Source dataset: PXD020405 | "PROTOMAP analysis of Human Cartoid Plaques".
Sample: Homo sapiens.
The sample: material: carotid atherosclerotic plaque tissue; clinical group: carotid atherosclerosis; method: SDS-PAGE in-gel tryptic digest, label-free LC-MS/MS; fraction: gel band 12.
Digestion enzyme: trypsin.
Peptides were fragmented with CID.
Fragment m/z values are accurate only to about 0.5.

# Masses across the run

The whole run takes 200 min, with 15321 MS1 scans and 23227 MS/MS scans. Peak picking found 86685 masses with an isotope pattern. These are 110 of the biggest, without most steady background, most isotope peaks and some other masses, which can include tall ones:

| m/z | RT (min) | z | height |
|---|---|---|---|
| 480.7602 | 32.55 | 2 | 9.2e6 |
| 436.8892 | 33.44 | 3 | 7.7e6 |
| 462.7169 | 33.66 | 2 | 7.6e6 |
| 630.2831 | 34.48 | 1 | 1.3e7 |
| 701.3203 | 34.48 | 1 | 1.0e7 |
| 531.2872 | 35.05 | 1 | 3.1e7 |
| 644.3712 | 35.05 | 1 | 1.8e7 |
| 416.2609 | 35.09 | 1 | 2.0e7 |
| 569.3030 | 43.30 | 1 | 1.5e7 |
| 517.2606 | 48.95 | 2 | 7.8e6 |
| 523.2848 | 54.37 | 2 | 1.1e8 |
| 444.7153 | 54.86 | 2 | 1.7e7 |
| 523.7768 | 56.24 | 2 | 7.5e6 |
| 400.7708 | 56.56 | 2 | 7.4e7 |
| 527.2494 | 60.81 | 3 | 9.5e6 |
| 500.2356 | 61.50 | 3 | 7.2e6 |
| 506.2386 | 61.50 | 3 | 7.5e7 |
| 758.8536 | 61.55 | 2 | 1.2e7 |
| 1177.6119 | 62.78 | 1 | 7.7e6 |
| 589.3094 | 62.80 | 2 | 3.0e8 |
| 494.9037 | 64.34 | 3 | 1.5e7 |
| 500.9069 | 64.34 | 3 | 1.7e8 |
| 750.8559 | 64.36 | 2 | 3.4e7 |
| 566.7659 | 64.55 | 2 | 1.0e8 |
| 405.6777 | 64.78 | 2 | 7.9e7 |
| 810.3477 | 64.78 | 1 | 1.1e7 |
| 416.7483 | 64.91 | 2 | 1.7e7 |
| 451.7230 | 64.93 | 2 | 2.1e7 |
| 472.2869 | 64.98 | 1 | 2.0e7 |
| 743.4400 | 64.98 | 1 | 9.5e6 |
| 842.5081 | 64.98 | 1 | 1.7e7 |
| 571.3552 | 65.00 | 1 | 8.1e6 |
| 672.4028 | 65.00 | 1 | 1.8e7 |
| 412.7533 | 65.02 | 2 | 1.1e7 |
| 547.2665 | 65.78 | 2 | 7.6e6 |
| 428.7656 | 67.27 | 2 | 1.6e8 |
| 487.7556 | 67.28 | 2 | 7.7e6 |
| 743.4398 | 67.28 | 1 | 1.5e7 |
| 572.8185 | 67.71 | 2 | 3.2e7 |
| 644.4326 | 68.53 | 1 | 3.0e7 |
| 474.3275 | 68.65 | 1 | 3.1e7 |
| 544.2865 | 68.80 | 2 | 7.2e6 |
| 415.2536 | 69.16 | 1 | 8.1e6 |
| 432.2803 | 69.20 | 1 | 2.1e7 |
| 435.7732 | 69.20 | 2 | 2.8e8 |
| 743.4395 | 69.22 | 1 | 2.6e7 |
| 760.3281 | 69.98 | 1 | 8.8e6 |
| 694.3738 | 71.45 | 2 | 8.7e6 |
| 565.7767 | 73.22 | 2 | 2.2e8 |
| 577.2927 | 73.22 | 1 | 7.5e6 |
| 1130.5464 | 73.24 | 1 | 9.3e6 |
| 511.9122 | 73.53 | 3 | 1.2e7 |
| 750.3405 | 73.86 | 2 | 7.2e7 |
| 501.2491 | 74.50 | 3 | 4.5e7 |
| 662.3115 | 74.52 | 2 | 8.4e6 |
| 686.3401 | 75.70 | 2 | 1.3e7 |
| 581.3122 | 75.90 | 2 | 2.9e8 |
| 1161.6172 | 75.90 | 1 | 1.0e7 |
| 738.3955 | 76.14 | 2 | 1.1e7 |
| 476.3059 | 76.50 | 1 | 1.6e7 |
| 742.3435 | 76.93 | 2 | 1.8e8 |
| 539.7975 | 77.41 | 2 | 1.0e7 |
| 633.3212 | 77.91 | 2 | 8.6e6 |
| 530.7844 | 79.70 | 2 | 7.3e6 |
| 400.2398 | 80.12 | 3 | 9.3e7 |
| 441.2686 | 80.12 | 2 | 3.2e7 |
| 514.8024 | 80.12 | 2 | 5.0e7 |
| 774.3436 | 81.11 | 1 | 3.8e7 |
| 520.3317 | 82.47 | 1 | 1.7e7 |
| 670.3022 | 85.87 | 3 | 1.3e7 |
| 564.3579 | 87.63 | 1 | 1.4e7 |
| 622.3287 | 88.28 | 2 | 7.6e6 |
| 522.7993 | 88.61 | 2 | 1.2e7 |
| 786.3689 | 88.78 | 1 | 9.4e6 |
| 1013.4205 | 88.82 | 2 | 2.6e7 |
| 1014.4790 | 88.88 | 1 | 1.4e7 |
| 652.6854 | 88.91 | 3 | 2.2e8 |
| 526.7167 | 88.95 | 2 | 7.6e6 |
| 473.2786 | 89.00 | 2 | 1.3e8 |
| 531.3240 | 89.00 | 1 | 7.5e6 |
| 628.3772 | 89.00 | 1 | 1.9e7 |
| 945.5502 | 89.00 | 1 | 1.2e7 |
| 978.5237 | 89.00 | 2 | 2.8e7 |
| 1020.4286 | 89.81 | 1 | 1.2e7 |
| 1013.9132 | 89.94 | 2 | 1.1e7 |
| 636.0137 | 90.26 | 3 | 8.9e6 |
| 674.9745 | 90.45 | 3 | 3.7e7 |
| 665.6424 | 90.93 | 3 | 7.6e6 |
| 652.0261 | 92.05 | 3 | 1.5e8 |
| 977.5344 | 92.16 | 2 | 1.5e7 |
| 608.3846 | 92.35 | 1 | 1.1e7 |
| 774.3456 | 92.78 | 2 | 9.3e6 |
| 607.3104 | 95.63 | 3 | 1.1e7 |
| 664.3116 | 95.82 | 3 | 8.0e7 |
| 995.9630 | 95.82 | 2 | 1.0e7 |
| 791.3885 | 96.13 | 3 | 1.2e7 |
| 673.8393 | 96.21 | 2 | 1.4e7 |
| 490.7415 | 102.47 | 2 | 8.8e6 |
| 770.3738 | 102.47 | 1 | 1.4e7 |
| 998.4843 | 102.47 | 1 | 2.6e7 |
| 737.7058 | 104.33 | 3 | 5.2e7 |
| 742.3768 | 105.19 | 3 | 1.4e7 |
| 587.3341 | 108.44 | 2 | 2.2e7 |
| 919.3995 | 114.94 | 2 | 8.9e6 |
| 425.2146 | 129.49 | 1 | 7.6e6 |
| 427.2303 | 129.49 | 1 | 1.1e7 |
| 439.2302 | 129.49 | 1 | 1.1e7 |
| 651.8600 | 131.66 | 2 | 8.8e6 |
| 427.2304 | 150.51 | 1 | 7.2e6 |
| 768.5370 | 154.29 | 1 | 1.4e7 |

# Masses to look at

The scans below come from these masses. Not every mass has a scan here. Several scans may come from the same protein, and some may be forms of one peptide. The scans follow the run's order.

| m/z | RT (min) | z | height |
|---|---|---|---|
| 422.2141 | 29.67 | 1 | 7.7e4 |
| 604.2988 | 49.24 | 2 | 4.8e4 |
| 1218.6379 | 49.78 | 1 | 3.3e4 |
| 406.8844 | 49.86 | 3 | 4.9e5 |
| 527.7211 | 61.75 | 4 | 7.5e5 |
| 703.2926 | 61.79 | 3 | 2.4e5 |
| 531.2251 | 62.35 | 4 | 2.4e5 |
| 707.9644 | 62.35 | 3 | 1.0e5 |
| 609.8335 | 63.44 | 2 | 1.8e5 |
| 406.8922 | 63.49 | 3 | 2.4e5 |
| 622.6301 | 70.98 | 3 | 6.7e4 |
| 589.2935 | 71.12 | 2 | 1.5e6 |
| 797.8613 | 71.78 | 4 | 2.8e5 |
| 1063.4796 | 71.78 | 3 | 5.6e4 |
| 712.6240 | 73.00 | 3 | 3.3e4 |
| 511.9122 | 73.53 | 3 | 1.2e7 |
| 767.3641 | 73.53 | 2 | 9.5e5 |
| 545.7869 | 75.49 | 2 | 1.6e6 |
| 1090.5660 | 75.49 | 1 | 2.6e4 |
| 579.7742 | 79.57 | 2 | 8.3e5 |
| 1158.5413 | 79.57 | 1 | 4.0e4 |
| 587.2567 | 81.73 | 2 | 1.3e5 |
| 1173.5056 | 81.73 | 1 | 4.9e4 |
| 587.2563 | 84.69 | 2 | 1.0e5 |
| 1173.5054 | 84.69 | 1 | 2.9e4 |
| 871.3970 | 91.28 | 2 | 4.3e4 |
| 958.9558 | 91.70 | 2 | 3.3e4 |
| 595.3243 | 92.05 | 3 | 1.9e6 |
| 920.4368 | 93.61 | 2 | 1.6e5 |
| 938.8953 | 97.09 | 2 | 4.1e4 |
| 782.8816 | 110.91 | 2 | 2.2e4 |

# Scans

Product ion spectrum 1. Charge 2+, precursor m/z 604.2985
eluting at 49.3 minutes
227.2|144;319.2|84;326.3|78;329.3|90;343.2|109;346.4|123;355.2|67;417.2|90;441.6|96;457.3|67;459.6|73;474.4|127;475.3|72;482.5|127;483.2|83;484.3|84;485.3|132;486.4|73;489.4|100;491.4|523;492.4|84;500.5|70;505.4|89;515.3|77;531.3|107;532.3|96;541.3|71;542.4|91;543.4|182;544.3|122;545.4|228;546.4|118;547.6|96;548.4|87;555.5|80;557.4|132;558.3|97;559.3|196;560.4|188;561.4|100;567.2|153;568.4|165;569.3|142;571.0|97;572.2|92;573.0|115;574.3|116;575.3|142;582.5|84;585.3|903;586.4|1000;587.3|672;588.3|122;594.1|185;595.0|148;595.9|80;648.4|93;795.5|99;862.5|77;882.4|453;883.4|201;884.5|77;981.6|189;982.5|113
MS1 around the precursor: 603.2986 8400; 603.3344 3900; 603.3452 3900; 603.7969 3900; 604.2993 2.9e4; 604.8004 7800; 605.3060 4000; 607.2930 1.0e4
ID: LLVSM[+15.9949]C[+71.0371]QGNR, moderate, 75%
Peak annotations: 227.2 b2 | 326.3 b3 | 329.3 y3-NH3 | 346.4 y3 | 457.3 y4-NH3 | 474.4 y4 | 491.4 y8^2 | 542.4 b5-H2O | 648.4 y5 | 795.5 y6 | 862.5 b7 | 882.4 y7 | 883.4 y7 isotope | 981.6 y8 | 982.5 y8 isotope

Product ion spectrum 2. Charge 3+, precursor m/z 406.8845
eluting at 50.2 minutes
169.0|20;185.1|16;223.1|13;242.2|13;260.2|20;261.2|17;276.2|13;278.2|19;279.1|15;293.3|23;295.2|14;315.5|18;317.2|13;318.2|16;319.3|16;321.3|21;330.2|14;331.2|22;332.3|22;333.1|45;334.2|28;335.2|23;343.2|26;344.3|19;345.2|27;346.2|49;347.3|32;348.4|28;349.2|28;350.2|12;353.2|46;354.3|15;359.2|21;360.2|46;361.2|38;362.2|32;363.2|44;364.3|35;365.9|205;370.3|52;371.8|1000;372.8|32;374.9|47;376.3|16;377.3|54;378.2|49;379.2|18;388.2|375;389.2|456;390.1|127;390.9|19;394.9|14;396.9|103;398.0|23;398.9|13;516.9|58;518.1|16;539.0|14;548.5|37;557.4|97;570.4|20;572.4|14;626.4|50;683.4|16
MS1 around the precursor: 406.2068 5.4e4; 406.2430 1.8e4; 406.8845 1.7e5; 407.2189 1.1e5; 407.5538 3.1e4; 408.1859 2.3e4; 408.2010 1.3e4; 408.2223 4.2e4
ID: LAQGEYIAPEK, high, 85%
Peak annotations: 370.3 b4 | 388.2 b7^2 | 557.4 y5

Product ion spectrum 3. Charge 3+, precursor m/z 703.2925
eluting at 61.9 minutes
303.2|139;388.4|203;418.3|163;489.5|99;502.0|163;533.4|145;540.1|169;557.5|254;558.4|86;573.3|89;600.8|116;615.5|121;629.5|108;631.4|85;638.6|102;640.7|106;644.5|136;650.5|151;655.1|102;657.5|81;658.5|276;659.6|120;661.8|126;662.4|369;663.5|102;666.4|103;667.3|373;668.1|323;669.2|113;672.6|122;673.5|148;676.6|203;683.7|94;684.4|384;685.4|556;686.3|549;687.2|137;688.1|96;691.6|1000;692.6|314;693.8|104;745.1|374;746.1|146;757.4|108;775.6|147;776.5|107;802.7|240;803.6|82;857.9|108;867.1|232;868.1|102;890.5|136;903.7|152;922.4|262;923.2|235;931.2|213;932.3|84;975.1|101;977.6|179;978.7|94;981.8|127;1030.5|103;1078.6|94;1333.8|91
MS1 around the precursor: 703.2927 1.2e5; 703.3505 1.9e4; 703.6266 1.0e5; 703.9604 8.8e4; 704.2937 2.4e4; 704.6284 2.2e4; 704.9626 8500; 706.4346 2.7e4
ID: C[+57.0215]SQEDHC[+57.0215]LTSDLEDDRK, very high, 99%
Peak annotations: 303.2 y2 | 388.4 y6^2 | 418.3 y3 | 489.5 y8^2 | 533.4 y4 | 540.1 y9^2 | 557.5 b9-H2O^2 | 658.5 b11-H2O^2 | 662.4 y5 | 663.5 y5 isotope | 667.3 b11^2 | 676.6 y11^2 | 745.1 y12^2 | 757.4 b6 or y6-H2O | 775.6 y6 | 802.7 y13^2 | 867.1 y14^2 | 890.5 y7 | 903.7 b15^2 | 931.2 y15^2 | 977.6 y8 | 978.7 y8 isotope | 981.8 b16^2 | 1030.5 b8 | 1078.6 y9 | 1333.8 b11 or y11-H2O

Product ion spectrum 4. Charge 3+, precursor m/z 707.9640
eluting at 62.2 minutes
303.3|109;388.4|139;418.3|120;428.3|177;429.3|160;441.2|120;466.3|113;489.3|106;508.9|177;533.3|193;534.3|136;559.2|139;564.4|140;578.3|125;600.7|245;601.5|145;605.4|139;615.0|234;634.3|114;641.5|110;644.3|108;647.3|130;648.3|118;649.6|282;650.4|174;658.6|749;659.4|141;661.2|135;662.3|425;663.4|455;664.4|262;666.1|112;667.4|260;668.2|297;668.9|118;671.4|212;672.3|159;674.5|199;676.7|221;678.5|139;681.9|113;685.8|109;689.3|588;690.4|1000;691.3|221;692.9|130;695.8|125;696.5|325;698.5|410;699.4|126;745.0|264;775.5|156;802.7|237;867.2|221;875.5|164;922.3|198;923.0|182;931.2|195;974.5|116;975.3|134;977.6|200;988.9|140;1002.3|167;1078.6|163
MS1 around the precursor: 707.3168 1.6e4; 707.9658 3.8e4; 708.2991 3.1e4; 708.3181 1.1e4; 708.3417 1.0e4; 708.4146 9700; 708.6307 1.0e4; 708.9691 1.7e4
Against scan 3, this peptide measures about 14.01 Da heavier. Recurring here: scan 3's y5, y6, y6^2, y8, y8^2, y9, y12^2 and y14^2. Shifted by that mass, divided by the ion's charge: that scan's b11^2 to 674.5.
ID: C[+71.0371]SQEDHC[+57.0215]LTSDLEDDRK, high, 90%
Peak annotations: 303.3 y2 | 388.4 y6^2 | 418.3 y3 | 466.3 b7^2 | 489.3 y8^2 | 533.3 y4 | 634.3 b5 | 662.3 y5 | 674.5 b11^2 | 745.0 y12^2 | 775.5 y6 | 867.2 y14^2 | 931.2 y15^2 or b7 | 974.5 y16^2 | 977.6 y8 | 1078.6 y9

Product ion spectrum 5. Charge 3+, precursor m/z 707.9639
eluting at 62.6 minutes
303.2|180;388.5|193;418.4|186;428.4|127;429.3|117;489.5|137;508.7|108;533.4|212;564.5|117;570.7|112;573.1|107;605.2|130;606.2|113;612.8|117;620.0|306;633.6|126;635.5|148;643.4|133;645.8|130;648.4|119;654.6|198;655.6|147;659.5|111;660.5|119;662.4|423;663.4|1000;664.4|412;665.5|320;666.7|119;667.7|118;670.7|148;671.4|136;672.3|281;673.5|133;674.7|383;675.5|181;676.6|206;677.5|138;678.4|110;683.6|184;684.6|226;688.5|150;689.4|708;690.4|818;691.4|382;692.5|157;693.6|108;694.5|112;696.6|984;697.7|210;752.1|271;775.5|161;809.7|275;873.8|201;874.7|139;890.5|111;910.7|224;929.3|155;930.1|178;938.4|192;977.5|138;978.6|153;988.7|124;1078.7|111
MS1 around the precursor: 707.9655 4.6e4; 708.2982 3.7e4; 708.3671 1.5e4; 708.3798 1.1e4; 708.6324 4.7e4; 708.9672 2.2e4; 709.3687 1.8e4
The same precursor as scan 4 and at about the same time. A modification may sit on another residue here, which would move the fragments between the two sites. Shared peaks include scan 4's y3, y4, y5, y6, y6^2, y8, y8^2 and y9.
ID: C[+57.0215]SQEDHC[+71.0371]LTSDLEDDRK, moderate, 70%
Peak annotations: 303.2 y2 | 388.5 y6^2 | 418.4 y3 | 489.5 y8^2 | 533.4 y4 | 662.4 y5 | 674.7 b11^2 | 683.6 y11^2 | 752.1 y12^2 | 775.5 y6 | 809.7 y13^2 | 890.5 y7 | 910.7 b15^2 | 938.4 y15^2 | 977.5 y8 | 988.7 b16^2 | 1078.7 y9

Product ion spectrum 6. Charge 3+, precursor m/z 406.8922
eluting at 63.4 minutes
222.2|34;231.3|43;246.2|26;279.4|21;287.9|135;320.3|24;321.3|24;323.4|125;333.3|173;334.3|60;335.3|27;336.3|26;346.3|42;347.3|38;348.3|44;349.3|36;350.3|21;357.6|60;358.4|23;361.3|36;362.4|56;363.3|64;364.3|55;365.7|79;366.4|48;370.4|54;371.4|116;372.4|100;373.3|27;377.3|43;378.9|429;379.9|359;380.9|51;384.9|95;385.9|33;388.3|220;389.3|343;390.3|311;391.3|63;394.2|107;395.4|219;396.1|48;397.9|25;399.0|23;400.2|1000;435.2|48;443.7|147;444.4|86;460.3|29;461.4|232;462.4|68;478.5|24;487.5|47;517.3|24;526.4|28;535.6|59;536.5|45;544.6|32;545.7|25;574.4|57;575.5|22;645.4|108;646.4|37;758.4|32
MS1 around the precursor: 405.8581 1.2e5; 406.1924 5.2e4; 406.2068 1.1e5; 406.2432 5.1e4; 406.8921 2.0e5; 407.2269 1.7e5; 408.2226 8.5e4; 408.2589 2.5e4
ID: KMSLGQLQSAR, very high, 99%
Peak annotations: 246.2 y2 | 287.9 y5^2 | 323.4 b6^2 | 333.3 y3 | 443.7 b8^2 | 460.3 b4 | 461.4 y4 | 462.4 y4 isotope | 517.3 b5 | 574.4 y5 | 575.5 y5 isotope | 645.4 b6 | 646.4 b6 isotope | 758.4 b7

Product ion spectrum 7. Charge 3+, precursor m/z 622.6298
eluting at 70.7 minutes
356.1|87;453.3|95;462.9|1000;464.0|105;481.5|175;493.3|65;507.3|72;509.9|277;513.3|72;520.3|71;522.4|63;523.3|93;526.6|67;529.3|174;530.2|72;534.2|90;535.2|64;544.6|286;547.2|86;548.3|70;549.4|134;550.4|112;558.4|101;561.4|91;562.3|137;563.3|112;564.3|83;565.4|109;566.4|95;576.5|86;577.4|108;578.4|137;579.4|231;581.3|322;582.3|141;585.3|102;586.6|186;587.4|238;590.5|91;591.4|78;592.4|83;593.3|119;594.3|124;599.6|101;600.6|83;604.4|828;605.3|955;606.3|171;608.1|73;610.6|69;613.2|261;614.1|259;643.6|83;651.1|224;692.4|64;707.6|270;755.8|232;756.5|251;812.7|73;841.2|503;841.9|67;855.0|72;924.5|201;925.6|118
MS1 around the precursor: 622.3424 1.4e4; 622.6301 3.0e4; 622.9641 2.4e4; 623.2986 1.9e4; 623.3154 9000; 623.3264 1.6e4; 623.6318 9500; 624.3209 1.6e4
ID: GQP[+15.9949]GPP[+15.9949]GPQGPP[+15.9949]GIGYEGR, very low, 35%
Peak annotations: 356.1 b4 | 453.3 b10^2 or b5 | 481.5 y9^2 | 509.9 y10^2 | 558.4 b12^2 | 581.3 y5 | 582.3 y5 isotope | 605.3 b7-H2O | 606.3 b7-H2O isotope | 643.6 b14^2 | 651.1 y13^2 | 692.4 a8 | 707.6 y14^2 | 755.8 y15^2 | 841.2 y17^2

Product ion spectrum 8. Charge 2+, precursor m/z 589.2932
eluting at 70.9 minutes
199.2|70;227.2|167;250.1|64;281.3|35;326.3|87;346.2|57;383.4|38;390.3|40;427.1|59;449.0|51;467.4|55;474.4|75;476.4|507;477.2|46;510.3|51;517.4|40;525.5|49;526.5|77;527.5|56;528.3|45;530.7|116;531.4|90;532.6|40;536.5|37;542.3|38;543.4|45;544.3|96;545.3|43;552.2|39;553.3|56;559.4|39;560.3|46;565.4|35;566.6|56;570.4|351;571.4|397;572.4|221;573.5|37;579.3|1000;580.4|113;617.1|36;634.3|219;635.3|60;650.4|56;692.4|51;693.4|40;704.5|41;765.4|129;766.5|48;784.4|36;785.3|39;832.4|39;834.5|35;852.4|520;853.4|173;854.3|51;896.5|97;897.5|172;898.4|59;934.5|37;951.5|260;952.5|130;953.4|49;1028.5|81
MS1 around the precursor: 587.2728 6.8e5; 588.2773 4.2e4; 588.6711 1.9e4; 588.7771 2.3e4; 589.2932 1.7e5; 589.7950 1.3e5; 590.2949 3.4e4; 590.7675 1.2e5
ID: LLVSMC[+57.0215]QGNR, very high, 99%
Peak annotations: 199.2 a2 | 227.2 b2 | 326.3 b3 | 346.2 y3 | 474.4 y4 | 476.4 y8^2 | 544.3 b5 | 545.3 b5 isotope | 634.3 y5 | 635.3 y5 isotope | 704.5 b6 | 765.4 y6 | 766.5 y6 isotope | 832.4 b7 | 834.5 y7-H2O | 852.4 y7 | 853.4 y7 isotope | 934.5 y8-NH3 | 951.5 y8 | 952.5 y8 isotope

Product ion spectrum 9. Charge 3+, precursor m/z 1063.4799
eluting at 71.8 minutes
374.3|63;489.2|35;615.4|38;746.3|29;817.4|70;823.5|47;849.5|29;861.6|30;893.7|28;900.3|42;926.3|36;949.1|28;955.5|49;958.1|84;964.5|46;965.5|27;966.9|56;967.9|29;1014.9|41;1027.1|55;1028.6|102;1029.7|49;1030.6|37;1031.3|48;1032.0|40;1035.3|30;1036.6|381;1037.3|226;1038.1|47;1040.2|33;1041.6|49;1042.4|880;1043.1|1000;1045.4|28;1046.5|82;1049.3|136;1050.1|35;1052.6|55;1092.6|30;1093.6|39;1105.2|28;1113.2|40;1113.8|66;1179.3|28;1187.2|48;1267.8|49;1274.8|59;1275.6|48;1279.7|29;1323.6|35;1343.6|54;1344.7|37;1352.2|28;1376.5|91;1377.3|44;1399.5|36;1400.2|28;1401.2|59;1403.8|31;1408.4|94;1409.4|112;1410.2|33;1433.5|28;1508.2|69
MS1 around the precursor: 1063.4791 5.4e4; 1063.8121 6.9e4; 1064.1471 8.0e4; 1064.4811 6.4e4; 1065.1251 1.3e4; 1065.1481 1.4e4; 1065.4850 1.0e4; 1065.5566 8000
ID: LLVSMC[+57.0215]QGNRDENQSINHQM[+15.9949]AQEDAQR, high, 90%
Peak annotations: 374.3 y3 | 489.2 y4 | 746.3 y6 | 817.4 y7 | 893.7 y15^2 | 958.1 y16^2 | 964.5 y8 | 965.5 y8 isotope | 1049.3 b18^2 | 1092.6 y9 | 1093.6 y18^2 | 1113.2 b19^2 | 1179.3 y20^2 | 1274.8 b11 | 1275.6 b11 isotope | 1343.6 y11 | 1344.7 y11 isotope | 1403.8 b12 | 1408.4 b24^2

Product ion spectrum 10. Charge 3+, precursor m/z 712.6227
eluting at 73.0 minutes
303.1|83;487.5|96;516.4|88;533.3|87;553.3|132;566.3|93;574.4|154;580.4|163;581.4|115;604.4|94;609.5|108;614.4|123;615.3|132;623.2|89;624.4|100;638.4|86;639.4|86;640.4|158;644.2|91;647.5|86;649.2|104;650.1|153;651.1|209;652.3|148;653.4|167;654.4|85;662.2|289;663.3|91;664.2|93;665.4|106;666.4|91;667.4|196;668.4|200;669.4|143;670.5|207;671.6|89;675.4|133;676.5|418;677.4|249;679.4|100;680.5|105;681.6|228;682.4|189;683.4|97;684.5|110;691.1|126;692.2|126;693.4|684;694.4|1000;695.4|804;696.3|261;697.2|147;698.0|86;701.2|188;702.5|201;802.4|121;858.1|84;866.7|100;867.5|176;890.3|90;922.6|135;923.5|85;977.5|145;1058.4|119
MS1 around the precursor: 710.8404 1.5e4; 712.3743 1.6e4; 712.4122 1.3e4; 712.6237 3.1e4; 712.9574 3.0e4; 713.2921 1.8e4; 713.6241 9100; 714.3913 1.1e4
Relative to scan 3, this peptide measures about 27.99 Da heavier. Recurring here: scan 3's y2, y4, y5, y7, y8 and y11^2. Shifted by that mass, divided by the ion's charge: that scan's b8 to 1058.4, b11^2 to 681.6.
ID: C[+57.0215]S[+27.9949]QEDHC[+57.0215]LTSDLEDDRK, low, 50%; or [+27.9949]-C[+57.0215]SQEDHC[+57.0215]LTSDLEDDRK, very low, 35%
Peak annotations for the first candidate: 303.1 y2 | 533.3 y4 | 580.4 b9^2 | 662.2 y5 | 663.3 y5 isotope | 676.5 y11^2 | 681.6 b11^2 | 802.4 b13^2 or y13^2 | 890.3 y7 | 977.5 y8 | 1058.4 b8

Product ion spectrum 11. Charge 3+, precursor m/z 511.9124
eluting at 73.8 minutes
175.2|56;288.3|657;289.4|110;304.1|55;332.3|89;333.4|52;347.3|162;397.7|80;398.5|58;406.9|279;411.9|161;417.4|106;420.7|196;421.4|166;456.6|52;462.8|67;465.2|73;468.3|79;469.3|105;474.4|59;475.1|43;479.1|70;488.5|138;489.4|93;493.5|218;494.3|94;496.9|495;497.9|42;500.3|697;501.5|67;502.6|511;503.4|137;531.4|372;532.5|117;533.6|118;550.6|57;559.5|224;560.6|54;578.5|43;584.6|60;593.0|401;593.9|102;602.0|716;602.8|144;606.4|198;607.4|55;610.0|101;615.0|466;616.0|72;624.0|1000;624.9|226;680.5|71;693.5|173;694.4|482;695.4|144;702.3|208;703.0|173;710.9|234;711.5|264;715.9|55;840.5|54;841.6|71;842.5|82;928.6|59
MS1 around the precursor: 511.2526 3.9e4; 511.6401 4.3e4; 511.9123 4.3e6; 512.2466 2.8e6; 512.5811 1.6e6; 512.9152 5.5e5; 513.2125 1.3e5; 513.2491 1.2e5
ID: WYQAGAYQPFFR, high, 90%
Peak annotations: 175.2 y1 | 304.1 y2-H2O | 411.9 b7-H2O^2 | 469.3 y3 | 493.5 y8^2 | 533.6 b9^2 | 593.0 y10^2 | 606.4 b5 | 607.4 b5 isotope | 680.5 b11^2 | 694.4 y5 | 695.4 y5 isotope | 840.5 b7 | 928.6 y7

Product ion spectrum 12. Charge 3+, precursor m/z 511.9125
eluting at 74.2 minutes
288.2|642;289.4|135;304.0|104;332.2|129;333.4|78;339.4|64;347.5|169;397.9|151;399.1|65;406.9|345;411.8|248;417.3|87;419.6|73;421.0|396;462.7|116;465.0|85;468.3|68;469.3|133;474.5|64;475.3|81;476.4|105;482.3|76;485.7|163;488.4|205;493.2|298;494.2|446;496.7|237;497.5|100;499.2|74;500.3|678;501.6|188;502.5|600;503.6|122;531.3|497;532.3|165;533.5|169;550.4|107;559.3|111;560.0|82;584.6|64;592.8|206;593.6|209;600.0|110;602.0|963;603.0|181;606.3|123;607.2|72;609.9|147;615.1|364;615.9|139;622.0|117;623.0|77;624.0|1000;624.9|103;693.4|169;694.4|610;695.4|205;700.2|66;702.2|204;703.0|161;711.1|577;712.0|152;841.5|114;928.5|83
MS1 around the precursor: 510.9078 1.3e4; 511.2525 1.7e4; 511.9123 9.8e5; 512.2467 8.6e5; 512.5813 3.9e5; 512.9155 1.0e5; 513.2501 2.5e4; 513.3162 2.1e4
Same precursor as scan 11 and at about the same time. Recurring here: that scan's b5, b9^2, y3, y5, y7, y8^2 and y10^2.
ID: WYQAGAYQPFFR, high, 90%
Peak annotations: 339.4 b6^2 | 421.0 b7^2 | 465.0 y7^2 | 469.3 y3 | 493.2 y8^2 | 531.3 b4-H2O | 532.3 b4-H2O isotope | 533.5 b9^2 | 592.8 y10^2 | 606.3 b5 | 694.4 y5 | 695.4 y5 isotope | 928.5 y7

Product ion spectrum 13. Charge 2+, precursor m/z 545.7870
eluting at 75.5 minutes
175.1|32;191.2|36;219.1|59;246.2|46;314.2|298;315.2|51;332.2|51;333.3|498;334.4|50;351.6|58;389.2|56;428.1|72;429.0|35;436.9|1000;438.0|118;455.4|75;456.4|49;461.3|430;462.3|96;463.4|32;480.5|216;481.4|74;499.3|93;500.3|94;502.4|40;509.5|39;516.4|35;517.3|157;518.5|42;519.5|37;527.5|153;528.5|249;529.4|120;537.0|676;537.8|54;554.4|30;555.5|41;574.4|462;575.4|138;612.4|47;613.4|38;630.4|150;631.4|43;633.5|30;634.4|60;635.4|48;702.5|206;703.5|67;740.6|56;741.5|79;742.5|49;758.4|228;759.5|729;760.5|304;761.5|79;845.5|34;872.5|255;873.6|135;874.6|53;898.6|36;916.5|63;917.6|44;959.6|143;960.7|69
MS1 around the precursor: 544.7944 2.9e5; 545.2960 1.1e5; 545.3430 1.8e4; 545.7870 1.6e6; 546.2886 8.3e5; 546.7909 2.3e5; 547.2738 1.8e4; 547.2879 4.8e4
Against scan 6, the neutral mass is about 128.10 Da lighter. The peaks in common include scan 6's y2, y3, y4 and y5. Moved by the same mass: that scan's b4 to 332.2 (b3 here), b5 to 389.2 (b4 here), b6 to 517.3 (b5 here), b7 to 630.4 (b6 here).
ID: MSLGQLQSAR, very high, 99%
Peak annotations: 175.1 y1 | 191.2 a2 | 219.1 b2 | 246.2 y2 | 314.2 b3-H2O | 332.2 b3 | 333.3 y3 | 389.2 b4 | 436.9 y8^2 | 461.3 y4 | 462.3 y4 isotope | 480.5 y9^2 | 499.3 b5-H2O | 500.3 b5-NH3 | 517.3 b5 | 518.5 b5 isotope | 537.0 parent-H2O^2 | 574.4 y5 | 575.4 y5 isotope | 612.4 b6-H2O | 630.4 b6 | 631.4 b6 isotope | 702.5 y6 | 703.5 y6 isotope | 758.4 b7 | 759.5 y7 | 760.5 y7 isotope | 845.5 b8 | 872.5 y8 | 873.6 y8 isotope | 898.6 b9-H2O | 916.5 b9 | 917.6 b9 isotope | 959.6 y9 | 960.7 y9 isotope

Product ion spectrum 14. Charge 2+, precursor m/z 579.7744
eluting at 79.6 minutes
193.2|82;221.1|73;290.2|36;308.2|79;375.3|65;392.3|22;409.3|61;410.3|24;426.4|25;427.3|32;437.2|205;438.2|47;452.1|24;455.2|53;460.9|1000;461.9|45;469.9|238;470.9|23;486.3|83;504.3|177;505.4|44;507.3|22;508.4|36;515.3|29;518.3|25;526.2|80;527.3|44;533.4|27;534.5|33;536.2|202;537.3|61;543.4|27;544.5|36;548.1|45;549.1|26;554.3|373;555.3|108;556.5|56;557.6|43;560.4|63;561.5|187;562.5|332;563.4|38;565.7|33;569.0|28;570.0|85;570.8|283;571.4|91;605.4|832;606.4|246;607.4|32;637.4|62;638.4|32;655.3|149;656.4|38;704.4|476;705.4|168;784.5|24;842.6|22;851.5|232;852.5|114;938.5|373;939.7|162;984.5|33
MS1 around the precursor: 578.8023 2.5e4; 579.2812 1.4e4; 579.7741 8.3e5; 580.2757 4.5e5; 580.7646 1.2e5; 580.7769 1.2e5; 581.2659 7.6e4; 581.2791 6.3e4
ID: GYSFVTT[+27.9949]AER, high, 90%
Peak annotations: 193.2 a2 | 221.1 b2 | 290.2 b3-H2O | 308.2 b3 | 375.3 y3 | 426.4 y7^2 | 427.3 a4 | 437.2 b4-H2O | 455.2 b4 | 460.9 y8-H2O^2 | 469.9 y8^2 | 486.3 y4-H2O | 504.3 y4 | 505.4 y4 isotope | 536.2 b5-H2O | 537.3 b5-H2O isotope | 554.3 b5 | 555.3 b5 isotope | 570.8 parent-H2O^2 | 605.4 y5 | 606.4 y5 isotope | 637.4 b6-H2O | 638.4 b6-H2O isotope | 655.3 b6 | 656.4 b6 isotope | 704.4 y6 | 705.4 y6 isotope | 784.5 b7 | 851.5 y7 | 852.5 y7 isotope | 938.5 y8 | 939.7 y8 isotope | 984.5 b9

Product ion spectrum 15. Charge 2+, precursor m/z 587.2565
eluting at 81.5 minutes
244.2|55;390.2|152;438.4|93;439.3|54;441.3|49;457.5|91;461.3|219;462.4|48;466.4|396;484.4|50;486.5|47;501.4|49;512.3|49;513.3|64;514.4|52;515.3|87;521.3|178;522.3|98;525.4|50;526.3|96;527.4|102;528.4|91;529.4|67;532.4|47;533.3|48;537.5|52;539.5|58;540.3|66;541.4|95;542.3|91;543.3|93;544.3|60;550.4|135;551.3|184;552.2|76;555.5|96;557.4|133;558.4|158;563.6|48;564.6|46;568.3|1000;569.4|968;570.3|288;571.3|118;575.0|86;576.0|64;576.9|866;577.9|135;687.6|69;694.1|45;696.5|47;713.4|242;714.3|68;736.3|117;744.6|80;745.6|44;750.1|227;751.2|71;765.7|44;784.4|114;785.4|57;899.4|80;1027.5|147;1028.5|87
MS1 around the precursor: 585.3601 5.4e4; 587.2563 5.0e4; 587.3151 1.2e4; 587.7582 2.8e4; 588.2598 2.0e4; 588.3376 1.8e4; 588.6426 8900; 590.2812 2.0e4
ID: [-17.0265]-QMFAQM[+15.9949]YQK, very high, 99%
Peak annotations: 390.2 b3 | 438.4 y3 | 461.3 b4 | 462.4 b4 isotope | 466.4 y7^2 | 568.3 y4-NH3 | 696.5 y5-NH3 | 713.4 y5 | 714.3 y5 isotope | 736.3 b6 | 784.4 y6 | 785.4 y6 isotope | 899.4 b7 | 1027.5 b8 | 1028.5 b8 isotope

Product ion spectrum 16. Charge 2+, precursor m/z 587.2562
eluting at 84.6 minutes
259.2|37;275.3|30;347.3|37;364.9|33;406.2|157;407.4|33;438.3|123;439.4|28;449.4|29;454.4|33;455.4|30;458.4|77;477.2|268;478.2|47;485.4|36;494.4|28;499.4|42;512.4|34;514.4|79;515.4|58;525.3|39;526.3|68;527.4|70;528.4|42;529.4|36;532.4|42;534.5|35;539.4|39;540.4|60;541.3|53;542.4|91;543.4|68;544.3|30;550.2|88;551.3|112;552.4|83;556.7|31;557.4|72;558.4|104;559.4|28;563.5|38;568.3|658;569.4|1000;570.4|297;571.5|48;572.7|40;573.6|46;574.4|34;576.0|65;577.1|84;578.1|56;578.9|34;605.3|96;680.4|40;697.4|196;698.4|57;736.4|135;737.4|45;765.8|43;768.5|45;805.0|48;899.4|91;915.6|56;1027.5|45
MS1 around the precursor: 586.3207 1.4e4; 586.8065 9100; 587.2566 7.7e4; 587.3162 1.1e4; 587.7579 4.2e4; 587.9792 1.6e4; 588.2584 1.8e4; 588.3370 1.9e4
The same precursor as scan 15, but 3 min later. A modification may sit on another residue here, which would move the fragments between the two sites. Shared peaks include scan 15's b6, b7, b8 and y3.
ID: [-17.0265]-QM[+15.9949]FAQMYQK, very high, 99%
Peak annotations: 259.2 b2 | 275.3 y2 | 406.2 b3 | 407.4 b3 isotope | 438.3 y3 | 439.4 y3 isotope | 477.2 b4 | 478.2 b4 isotope | 551.3 y4-H2O | 569.4 y4 | 570.4 y4 isotope | 605.3 b5 | 680.4 y5-NH3 | 697.4 y5 | 698.4 y5 isotope | 736.4 b6 | 737.4 b6 isotope | 768.5 y6 | 899.4 b7 | 1027.5 b8

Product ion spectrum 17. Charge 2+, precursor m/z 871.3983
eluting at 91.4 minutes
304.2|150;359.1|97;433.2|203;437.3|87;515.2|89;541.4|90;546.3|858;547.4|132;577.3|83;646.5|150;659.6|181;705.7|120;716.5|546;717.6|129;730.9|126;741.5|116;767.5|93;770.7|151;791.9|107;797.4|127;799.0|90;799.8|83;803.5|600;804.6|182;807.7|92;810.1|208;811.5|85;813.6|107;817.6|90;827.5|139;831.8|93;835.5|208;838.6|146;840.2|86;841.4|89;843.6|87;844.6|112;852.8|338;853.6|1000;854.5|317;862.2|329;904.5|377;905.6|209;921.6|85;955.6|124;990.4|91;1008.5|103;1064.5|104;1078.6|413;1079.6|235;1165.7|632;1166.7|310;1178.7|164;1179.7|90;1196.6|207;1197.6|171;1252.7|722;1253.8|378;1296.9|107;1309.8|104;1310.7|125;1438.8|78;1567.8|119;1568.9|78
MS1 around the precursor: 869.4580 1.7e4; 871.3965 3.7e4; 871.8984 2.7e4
ID: DSSSLSSC[+71.0371]TSGILEER, high, 90%
Peak annotations: 304.2 y2 | 359.1 b4-H2O | 433.2 y3 | 546.3 y4 | 547.4 y4 isotope | 577.3 b6 | 716.5 y6 | 717.6 y6 isotope | 770.7 y14^2 | 803.5 y7 | 804.6 y7 isotope | 862.2 parent-H2O^2 | 904.5 y8 | 905.6 y8 isotope | 1008.5 b10-H2O | 1078.6 y9 | 1079.6 y9 isotope | 1165.7 y10 | 1166.7 y10 isotope | 1196.6 b12 | 1197.6 b12 isotope | 1252.7 y11 | 1253.8 y11 isotope | 1438.8 b14 | 1567.8 b15 | 1568.9 b15 isotope

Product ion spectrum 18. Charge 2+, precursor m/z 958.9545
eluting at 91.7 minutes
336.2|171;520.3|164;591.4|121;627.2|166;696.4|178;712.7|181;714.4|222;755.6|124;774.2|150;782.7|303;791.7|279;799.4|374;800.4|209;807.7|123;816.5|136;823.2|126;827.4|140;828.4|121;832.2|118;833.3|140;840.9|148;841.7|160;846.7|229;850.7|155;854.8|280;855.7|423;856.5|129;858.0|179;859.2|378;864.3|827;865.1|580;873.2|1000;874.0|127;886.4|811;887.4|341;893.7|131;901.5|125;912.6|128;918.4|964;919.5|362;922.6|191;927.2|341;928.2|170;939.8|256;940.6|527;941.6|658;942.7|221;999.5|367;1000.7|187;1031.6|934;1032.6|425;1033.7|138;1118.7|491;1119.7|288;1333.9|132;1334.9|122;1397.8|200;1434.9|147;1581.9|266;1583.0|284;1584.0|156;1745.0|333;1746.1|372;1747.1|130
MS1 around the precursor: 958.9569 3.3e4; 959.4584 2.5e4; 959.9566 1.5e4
ID: KDLYANNVLSGGTTM[+15.9949]YPG, very high, 98%
Peak annotations: 336.2 y3 | 520.3 b4 | 591.4 b5 | 791.7 b15^2 or a7 | 799.4 y8 | 800.4 y8 isotope | 873.2 b16^2 | 886.4 y9 | 887.4 y9 isotope | 901.5 b8-NH3 | 918.4 b8 | 919.5 b8 isotope | 999.5 y10 | 1000.7 y10 isotope | 1031.6 b9 | 1032.6 b9 isotope | 1118.7 b10 | 1119.7 b10 isotope | 1333.9 b13 | 1334.9 b13 isotope | 1397.8 y14 | 1434.9 b14 | 1581.9 b15 | 1583.0 b15 isotope | 1745.0 b16 | 1746.1 b16 isotope

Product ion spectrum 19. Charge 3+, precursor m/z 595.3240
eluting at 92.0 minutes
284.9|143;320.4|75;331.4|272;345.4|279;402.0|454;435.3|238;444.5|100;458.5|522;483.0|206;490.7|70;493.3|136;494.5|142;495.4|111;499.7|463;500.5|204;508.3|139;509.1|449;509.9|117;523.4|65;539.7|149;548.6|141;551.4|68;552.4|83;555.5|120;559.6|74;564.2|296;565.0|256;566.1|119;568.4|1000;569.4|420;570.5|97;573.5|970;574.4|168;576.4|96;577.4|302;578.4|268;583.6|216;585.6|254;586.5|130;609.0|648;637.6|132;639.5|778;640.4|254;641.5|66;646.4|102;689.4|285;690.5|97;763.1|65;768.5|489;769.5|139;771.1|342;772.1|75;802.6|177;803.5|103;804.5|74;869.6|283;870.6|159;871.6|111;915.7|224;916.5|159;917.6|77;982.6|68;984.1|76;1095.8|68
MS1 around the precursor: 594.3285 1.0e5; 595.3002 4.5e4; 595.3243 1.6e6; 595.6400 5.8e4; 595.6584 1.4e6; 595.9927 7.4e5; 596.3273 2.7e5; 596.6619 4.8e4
ID: LGAYYVTGKGGLTQDLK, high, 90%
Peak annotations: 509.1 y10^2 | 559.6 y11^2 | 568.4 b5 | 569.4 b5 isotope | 609.0 y12^2 | 768.5 b7 | 769.5 b7 isotope

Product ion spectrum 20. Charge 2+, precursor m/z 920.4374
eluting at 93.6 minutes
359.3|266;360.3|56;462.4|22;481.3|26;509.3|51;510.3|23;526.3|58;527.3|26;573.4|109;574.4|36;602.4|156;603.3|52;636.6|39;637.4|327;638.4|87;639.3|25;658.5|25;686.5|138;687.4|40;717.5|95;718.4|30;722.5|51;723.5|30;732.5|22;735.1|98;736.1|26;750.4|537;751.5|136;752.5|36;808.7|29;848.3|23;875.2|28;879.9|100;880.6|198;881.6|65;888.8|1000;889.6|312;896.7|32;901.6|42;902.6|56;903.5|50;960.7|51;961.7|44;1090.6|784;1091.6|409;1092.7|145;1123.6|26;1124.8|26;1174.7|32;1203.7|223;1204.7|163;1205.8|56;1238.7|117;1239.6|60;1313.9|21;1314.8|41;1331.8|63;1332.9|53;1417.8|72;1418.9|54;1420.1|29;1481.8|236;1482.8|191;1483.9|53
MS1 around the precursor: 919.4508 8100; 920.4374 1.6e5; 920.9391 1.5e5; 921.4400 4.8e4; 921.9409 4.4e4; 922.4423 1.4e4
ID: [-17.0265]-QLM[+15.9949]HQLPIYDQDPSR, very high, 99%
Peak annotations: 359.3 y3 | 360.3 y3 isotope | 481.3 a4 | 509.3 b4 | 510.3 b4 isotope | 602.4 y5 | 603.3 y5 isotope | 637.4 b5 | 638.4 b5 isotope | 717.5 y6 | 718.4 y6 isotope | 722.5 a6 | 732.5 b6-H2O | 735.1 y12^2 | 750.4 b6 | 751.5 b6 isotope | 880.6 y7 | 881.6 y7 isotope | 960.7 b8 | 1090.6 y9 | 1091.6 y9 isotope | 1123.6 b9 | 1203.7 y10 | 1204.7 y10 isotope | 1238.7 b10 | 1239.6 b10 isotope | 1313.9 y11-H2O | 1331.8 y11 | 1332.9 y11 isotope | 1481.8 b12 | 1482.8 b12 isotope

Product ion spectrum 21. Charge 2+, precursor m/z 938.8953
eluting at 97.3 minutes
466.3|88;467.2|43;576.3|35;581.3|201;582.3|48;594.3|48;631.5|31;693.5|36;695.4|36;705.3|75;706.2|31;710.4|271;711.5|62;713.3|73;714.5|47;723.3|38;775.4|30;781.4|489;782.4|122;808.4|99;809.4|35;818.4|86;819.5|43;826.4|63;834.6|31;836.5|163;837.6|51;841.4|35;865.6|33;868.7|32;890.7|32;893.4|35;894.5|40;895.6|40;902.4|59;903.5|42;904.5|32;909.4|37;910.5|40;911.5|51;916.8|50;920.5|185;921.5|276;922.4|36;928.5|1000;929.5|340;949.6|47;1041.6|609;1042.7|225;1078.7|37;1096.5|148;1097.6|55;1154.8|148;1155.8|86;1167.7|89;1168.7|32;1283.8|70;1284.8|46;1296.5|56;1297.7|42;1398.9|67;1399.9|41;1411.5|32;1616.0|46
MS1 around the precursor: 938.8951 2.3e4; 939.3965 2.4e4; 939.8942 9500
ID: C[+71.0371]SGC[+57.0215]DEIIFAEDYQR, moderate, 75%
Peak annotations: 466.3 y3 | 576.3 b5-H2O | 581.3 y4 | 582.3 y4 isotope | 594.3 b5 | 695.4 a6 | 705.3 b6-H2O | 706.2 b6-H2O isotope | 710.4 y5 | 711.5 y5 isotope | 723.3 b6 | 781.4 y6 | 782.4 y6 isotope | 808.4 y13^2 or a7 | 818.4 b7-H2O | 819.5 b7-H2O isotope | 836.5 b7 | 837.6 b7 isotope | 910.5 y7-H2O | 911.5 y7-NH3 | 921.5 a8 | 928.5 y7 | 929.5 y7 isotope | 1041.6 y8 | 1042.7 y8 isotope | 1096.5 b9 | 1097.6 b9 isotope | 1154.8 y9 | 1155.8 y9 isotope | 1167.7 b10 | 1168.7 b10 isotope | 1283.8 y10 | 1284.8 y10 isotope | 1296.5 b11 | 1411.5 b12

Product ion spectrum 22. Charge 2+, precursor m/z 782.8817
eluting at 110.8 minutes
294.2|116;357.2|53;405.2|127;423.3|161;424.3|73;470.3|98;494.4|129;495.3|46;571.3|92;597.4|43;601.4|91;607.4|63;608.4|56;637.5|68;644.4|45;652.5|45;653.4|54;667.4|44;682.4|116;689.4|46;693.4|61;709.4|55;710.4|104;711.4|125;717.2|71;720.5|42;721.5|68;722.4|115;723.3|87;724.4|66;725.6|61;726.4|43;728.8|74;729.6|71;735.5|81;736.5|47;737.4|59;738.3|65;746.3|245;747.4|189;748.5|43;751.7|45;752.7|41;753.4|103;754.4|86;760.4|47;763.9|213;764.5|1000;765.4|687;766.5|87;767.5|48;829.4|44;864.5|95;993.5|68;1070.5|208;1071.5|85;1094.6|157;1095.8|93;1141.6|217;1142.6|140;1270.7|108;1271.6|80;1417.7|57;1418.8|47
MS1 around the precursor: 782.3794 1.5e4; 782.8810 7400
ID: M[+15.9949]M[+15.9949]EFLQLMSKFK, high, 90%
Peak annotations: 294.2 y2 | 405.2 y3-NH3 | 571.3 b4 or y9^2 | 709.4 y11^2 | 735.5 y6-H2O | 736.5 y6-H2O isotope | 753.4 y6 | 864.5 y7-NH3 | 1141.6 y9 | 1142.6 y9 isotope | 1270.7 y10 | 1417.7 y11

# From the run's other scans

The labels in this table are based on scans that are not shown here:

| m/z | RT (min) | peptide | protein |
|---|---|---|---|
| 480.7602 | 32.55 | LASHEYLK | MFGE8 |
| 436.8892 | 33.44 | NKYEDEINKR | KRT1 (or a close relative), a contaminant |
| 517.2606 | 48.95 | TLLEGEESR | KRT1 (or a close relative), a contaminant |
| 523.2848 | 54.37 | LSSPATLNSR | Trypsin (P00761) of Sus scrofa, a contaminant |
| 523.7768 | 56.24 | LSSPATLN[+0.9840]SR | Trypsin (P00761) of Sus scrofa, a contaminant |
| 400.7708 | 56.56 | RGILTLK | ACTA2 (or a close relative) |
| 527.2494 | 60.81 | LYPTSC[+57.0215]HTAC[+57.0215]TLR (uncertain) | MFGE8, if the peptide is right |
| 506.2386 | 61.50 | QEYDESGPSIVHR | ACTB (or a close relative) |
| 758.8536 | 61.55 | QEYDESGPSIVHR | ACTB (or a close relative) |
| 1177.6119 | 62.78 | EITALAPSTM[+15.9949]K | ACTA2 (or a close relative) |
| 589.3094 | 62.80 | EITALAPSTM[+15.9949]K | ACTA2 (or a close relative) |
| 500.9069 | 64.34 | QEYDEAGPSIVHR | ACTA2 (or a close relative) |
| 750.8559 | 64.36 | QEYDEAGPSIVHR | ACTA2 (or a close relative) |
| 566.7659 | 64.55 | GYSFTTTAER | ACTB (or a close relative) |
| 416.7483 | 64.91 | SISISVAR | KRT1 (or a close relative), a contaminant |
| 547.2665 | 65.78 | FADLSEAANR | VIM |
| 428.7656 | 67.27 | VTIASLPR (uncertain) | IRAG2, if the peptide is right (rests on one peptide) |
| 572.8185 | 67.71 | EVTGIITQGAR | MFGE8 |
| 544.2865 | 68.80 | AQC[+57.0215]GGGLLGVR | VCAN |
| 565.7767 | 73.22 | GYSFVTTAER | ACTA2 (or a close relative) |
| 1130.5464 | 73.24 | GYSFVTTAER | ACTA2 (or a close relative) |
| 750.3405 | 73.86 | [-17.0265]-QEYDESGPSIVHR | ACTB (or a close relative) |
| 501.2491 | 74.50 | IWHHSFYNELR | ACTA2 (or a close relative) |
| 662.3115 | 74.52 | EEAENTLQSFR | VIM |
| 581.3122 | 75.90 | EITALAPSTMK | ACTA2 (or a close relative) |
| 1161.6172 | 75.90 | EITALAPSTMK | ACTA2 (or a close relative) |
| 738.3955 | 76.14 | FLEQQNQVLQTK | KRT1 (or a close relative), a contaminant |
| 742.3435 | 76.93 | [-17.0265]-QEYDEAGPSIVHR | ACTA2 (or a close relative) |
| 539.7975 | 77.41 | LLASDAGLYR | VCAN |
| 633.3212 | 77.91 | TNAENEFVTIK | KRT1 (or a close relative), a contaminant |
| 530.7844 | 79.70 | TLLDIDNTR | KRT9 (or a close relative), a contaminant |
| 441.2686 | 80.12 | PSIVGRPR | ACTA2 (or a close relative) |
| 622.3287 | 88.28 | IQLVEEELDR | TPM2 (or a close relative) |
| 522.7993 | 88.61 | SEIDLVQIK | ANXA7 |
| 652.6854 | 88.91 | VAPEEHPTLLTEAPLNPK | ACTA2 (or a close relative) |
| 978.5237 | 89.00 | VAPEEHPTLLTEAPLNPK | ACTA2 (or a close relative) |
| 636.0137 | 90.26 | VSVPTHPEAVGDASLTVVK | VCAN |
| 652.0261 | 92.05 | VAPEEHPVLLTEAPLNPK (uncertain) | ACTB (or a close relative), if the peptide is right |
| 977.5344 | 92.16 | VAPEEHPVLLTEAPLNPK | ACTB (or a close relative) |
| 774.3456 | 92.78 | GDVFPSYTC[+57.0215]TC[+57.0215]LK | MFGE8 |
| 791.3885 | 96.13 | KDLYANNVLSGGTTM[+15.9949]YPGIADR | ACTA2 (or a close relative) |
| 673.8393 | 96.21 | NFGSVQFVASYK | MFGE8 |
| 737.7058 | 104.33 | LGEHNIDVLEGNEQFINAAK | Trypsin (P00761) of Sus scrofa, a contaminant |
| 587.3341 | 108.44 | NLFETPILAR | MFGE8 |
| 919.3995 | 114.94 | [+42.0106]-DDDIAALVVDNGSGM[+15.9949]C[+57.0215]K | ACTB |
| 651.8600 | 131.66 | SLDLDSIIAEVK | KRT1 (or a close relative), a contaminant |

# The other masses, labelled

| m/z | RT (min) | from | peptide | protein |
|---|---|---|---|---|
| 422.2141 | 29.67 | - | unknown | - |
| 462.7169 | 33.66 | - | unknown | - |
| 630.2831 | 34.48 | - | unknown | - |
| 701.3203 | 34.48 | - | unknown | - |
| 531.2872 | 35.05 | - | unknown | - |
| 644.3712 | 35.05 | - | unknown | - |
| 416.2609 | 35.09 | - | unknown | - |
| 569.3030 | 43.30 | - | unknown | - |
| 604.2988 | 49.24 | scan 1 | LLVSM[+15.9949]C[+71.0371]QGNR (uncertain) | ANXA7, if the peptide is right |
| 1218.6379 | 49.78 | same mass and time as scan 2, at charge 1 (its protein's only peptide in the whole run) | LAQGEYIAPEK | ACSL1 (or a close relative) (rests on one peptide) |
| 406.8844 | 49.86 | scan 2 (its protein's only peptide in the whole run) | LAQGEYIAPEK | ACSL1 (or a close relative) (rests on one peptide) |
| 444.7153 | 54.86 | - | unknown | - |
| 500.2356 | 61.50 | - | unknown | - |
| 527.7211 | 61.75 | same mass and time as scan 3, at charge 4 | C[+57.0215]SQEDHC[+57.0215]LTSDLEDDRK | LMCD1 |
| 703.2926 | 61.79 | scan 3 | C[+57.0215]SQEDHC[+57.0215]LTSDLEDDRK | LMCD1 |
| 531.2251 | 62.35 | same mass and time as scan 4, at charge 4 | C[+71.0371]SQEDHC[+57.0215]LTSDLEDDRK | LMCD1 |
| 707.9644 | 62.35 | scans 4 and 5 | C[+71.0371]SQEDHC[+57.0215]LTSDLEDDRK | LMCD1 |
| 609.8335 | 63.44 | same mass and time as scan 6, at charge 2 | KMSLGQLQSAR | LMCD1 |
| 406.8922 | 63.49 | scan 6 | KMSLGQLQSAR | LMCD1 |
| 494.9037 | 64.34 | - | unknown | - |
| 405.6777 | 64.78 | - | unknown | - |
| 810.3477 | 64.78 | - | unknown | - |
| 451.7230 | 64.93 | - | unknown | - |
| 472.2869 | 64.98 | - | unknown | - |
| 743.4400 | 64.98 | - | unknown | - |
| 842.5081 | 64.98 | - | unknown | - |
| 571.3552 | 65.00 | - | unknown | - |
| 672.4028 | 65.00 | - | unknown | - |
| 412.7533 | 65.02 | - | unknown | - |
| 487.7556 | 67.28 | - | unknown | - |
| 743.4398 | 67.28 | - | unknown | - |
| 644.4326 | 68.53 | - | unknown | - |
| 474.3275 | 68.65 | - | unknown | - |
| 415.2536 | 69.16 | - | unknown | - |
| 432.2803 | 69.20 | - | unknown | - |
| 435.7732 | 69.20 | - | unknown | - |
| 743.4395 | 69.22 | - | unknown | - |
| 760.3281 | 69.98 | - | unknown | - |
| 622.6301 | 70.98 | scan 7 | GQP[+15.9949]GPP[+15.9949]GPQGPP[+15.9949]GIGYEGR (only a guess) | COL18A1, if the peptide is right |
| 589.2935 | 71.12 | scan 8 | LLVSMC[+57.0215]QGNR | ANXA7 |
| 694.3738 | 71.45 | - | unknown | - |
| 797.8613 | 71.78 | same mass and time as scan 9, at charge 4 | LLVSMC[+57.0215]QGNRDENQSINHQM[+15.9949]AQEDAQR | ANXA7 |
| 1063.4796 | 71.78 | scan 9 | LLVSMC[+57.0215]QGNRDENQSINHQM[+15.9949]AQEDAQR | ANXA7 |
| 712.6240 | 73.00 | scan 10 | C[+57.0215]S[+27.9949]QEDHC[+57.0215]LTSDLEDDRK (site uncertain) | LMCD1 |
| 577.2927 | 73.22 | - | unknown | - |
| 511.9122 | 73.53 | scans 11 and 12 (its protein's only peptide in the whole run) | WYQAGAYQPFFR | GANC (rests on one peptide) |
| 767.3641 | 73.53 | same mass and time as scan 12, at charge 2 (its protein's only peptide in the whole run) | WYQAGAYQPFFR | GANC (rests on one peptide) |
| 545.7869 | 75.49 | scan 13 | MSLGQLQSAR | LMCD1 |
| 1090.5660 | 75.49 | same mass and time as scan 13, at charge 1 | MSLGQLQSAR | LMCD1 |
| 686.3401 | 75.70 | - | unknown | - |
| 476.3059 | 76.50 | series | likely an ethoxylated polymer, one of a series 44.026 Da apart in neutral mass | - |
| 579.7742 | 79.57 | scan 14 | GYSFVTT[+27.9949]AER | ACTA2 (or a close relative) |
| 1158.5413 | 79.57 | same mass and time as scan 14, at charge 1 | GYSFVTT[+27.9949]AER | ACTA2 (or a close relative) |
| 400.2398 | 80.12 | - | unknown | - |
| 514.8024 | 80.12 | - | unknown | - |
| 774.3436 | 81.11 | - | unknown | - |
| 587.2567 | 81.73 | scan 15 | [-17.0265]-QMFAQM[+15.9949]YQK | ANXA7 |
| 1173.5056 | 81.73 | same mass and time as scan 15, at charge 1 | [-17.0265]-QMFAQM[+15.9949]YQK | ANXA7 |
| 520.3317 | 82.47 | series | likely an ethoxylated polymer, one of a series 44.026 Da apart in neutral mass | - |
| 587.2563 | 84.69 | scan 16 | [-17.0265]-QM[+15.9949]FAQMYQK | ANXA7 |
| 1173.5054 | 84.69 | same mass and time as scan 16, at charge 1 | [-17.0265]-QM[+15.9949]FAQMYQK | ANXA7 |
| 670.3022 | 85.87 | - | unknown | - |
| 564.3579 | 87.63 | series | likely an ethoxylated polymer, one of a series 44.026 Da apart in neutral mass | - |
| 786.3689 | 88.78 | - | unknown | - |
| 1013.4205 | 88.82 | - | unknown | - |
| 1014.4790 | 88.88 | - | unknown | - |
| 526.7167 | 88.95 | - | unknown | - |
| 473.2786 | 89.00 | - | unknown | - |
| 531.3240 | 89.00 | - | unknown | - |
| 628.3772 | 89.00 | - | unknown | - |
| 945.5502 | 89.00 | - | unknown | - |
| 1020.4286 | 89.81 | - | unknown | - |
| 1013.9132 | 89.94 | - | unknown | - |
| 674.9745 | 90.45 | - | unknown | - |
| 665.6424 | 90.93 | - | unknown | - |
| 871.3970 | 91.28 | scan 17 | DSSSLSSC[+71.0371]TSGILEER | CDC42EP4 |
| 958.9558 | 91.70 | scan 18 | KDLYANNVLSGGTTM[+15.9949]YPG | ACTA2 (or a close relative) |
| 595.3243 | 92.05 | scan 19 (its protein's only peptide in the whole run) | LGAYYVTGKGGLTQDLK | COA7 (rests on one peptide) |
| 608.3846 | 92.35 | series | likely an ethoxylated polymer, one of a series 44.026 Da apart in neutral mass | - |
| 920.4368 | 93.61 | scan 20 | [-17.0265]-QLM[+15.9949]HQLPIYDQDPSR | LMCD1 |
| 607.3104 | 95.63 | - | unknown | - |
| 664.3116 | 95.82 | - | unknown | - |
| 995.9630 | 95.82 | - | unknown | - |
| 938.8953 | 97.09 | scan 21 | C[+71.0371]SGC[+57.0215]DEIIFAEDYQR (uncertain) | LMCD1, if the peptide is right |
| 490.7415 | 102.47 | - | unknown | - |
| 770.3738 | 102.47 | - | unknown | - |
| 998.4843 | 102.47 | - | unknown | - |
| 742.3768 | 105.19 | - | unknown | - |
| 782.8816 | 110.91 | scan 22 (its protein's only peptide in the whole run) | M[+15.9949]M[+15.9949]EFLQLMSKFK | UBAP1 (rests on one peptide) |
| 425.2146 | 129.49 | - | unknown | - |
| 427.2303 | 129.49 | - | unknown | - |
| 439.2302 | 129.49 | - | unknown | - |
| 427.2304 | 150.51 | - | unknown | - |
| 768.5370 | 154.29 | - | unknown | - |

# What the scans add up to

- Scans 3, 4, 6, 10, 13 and 20: 4 peptides of LIM and cysteine-rich domains protein 1 (LMCD1, Q9NZU5). These scans cover residues 14-24, 52-68 and 156-170 of its 365 residues. Scans 5 and 21 may belong here too.
- Scans 8, 9, 15 and 16: 3 peptides of Annexin A7 (ANXA7, P20073). These scans cover residues 322-348 and 456-464 of its 488 residues. Scan 1 may belong here too.
- Scans 14 and 18: 2 peptides of Actin, aortic smooth muscle (ACTA2, P62736). These scans cover residues 199-208 and 293-310 of its 377 residues. Each could also come from a close relative.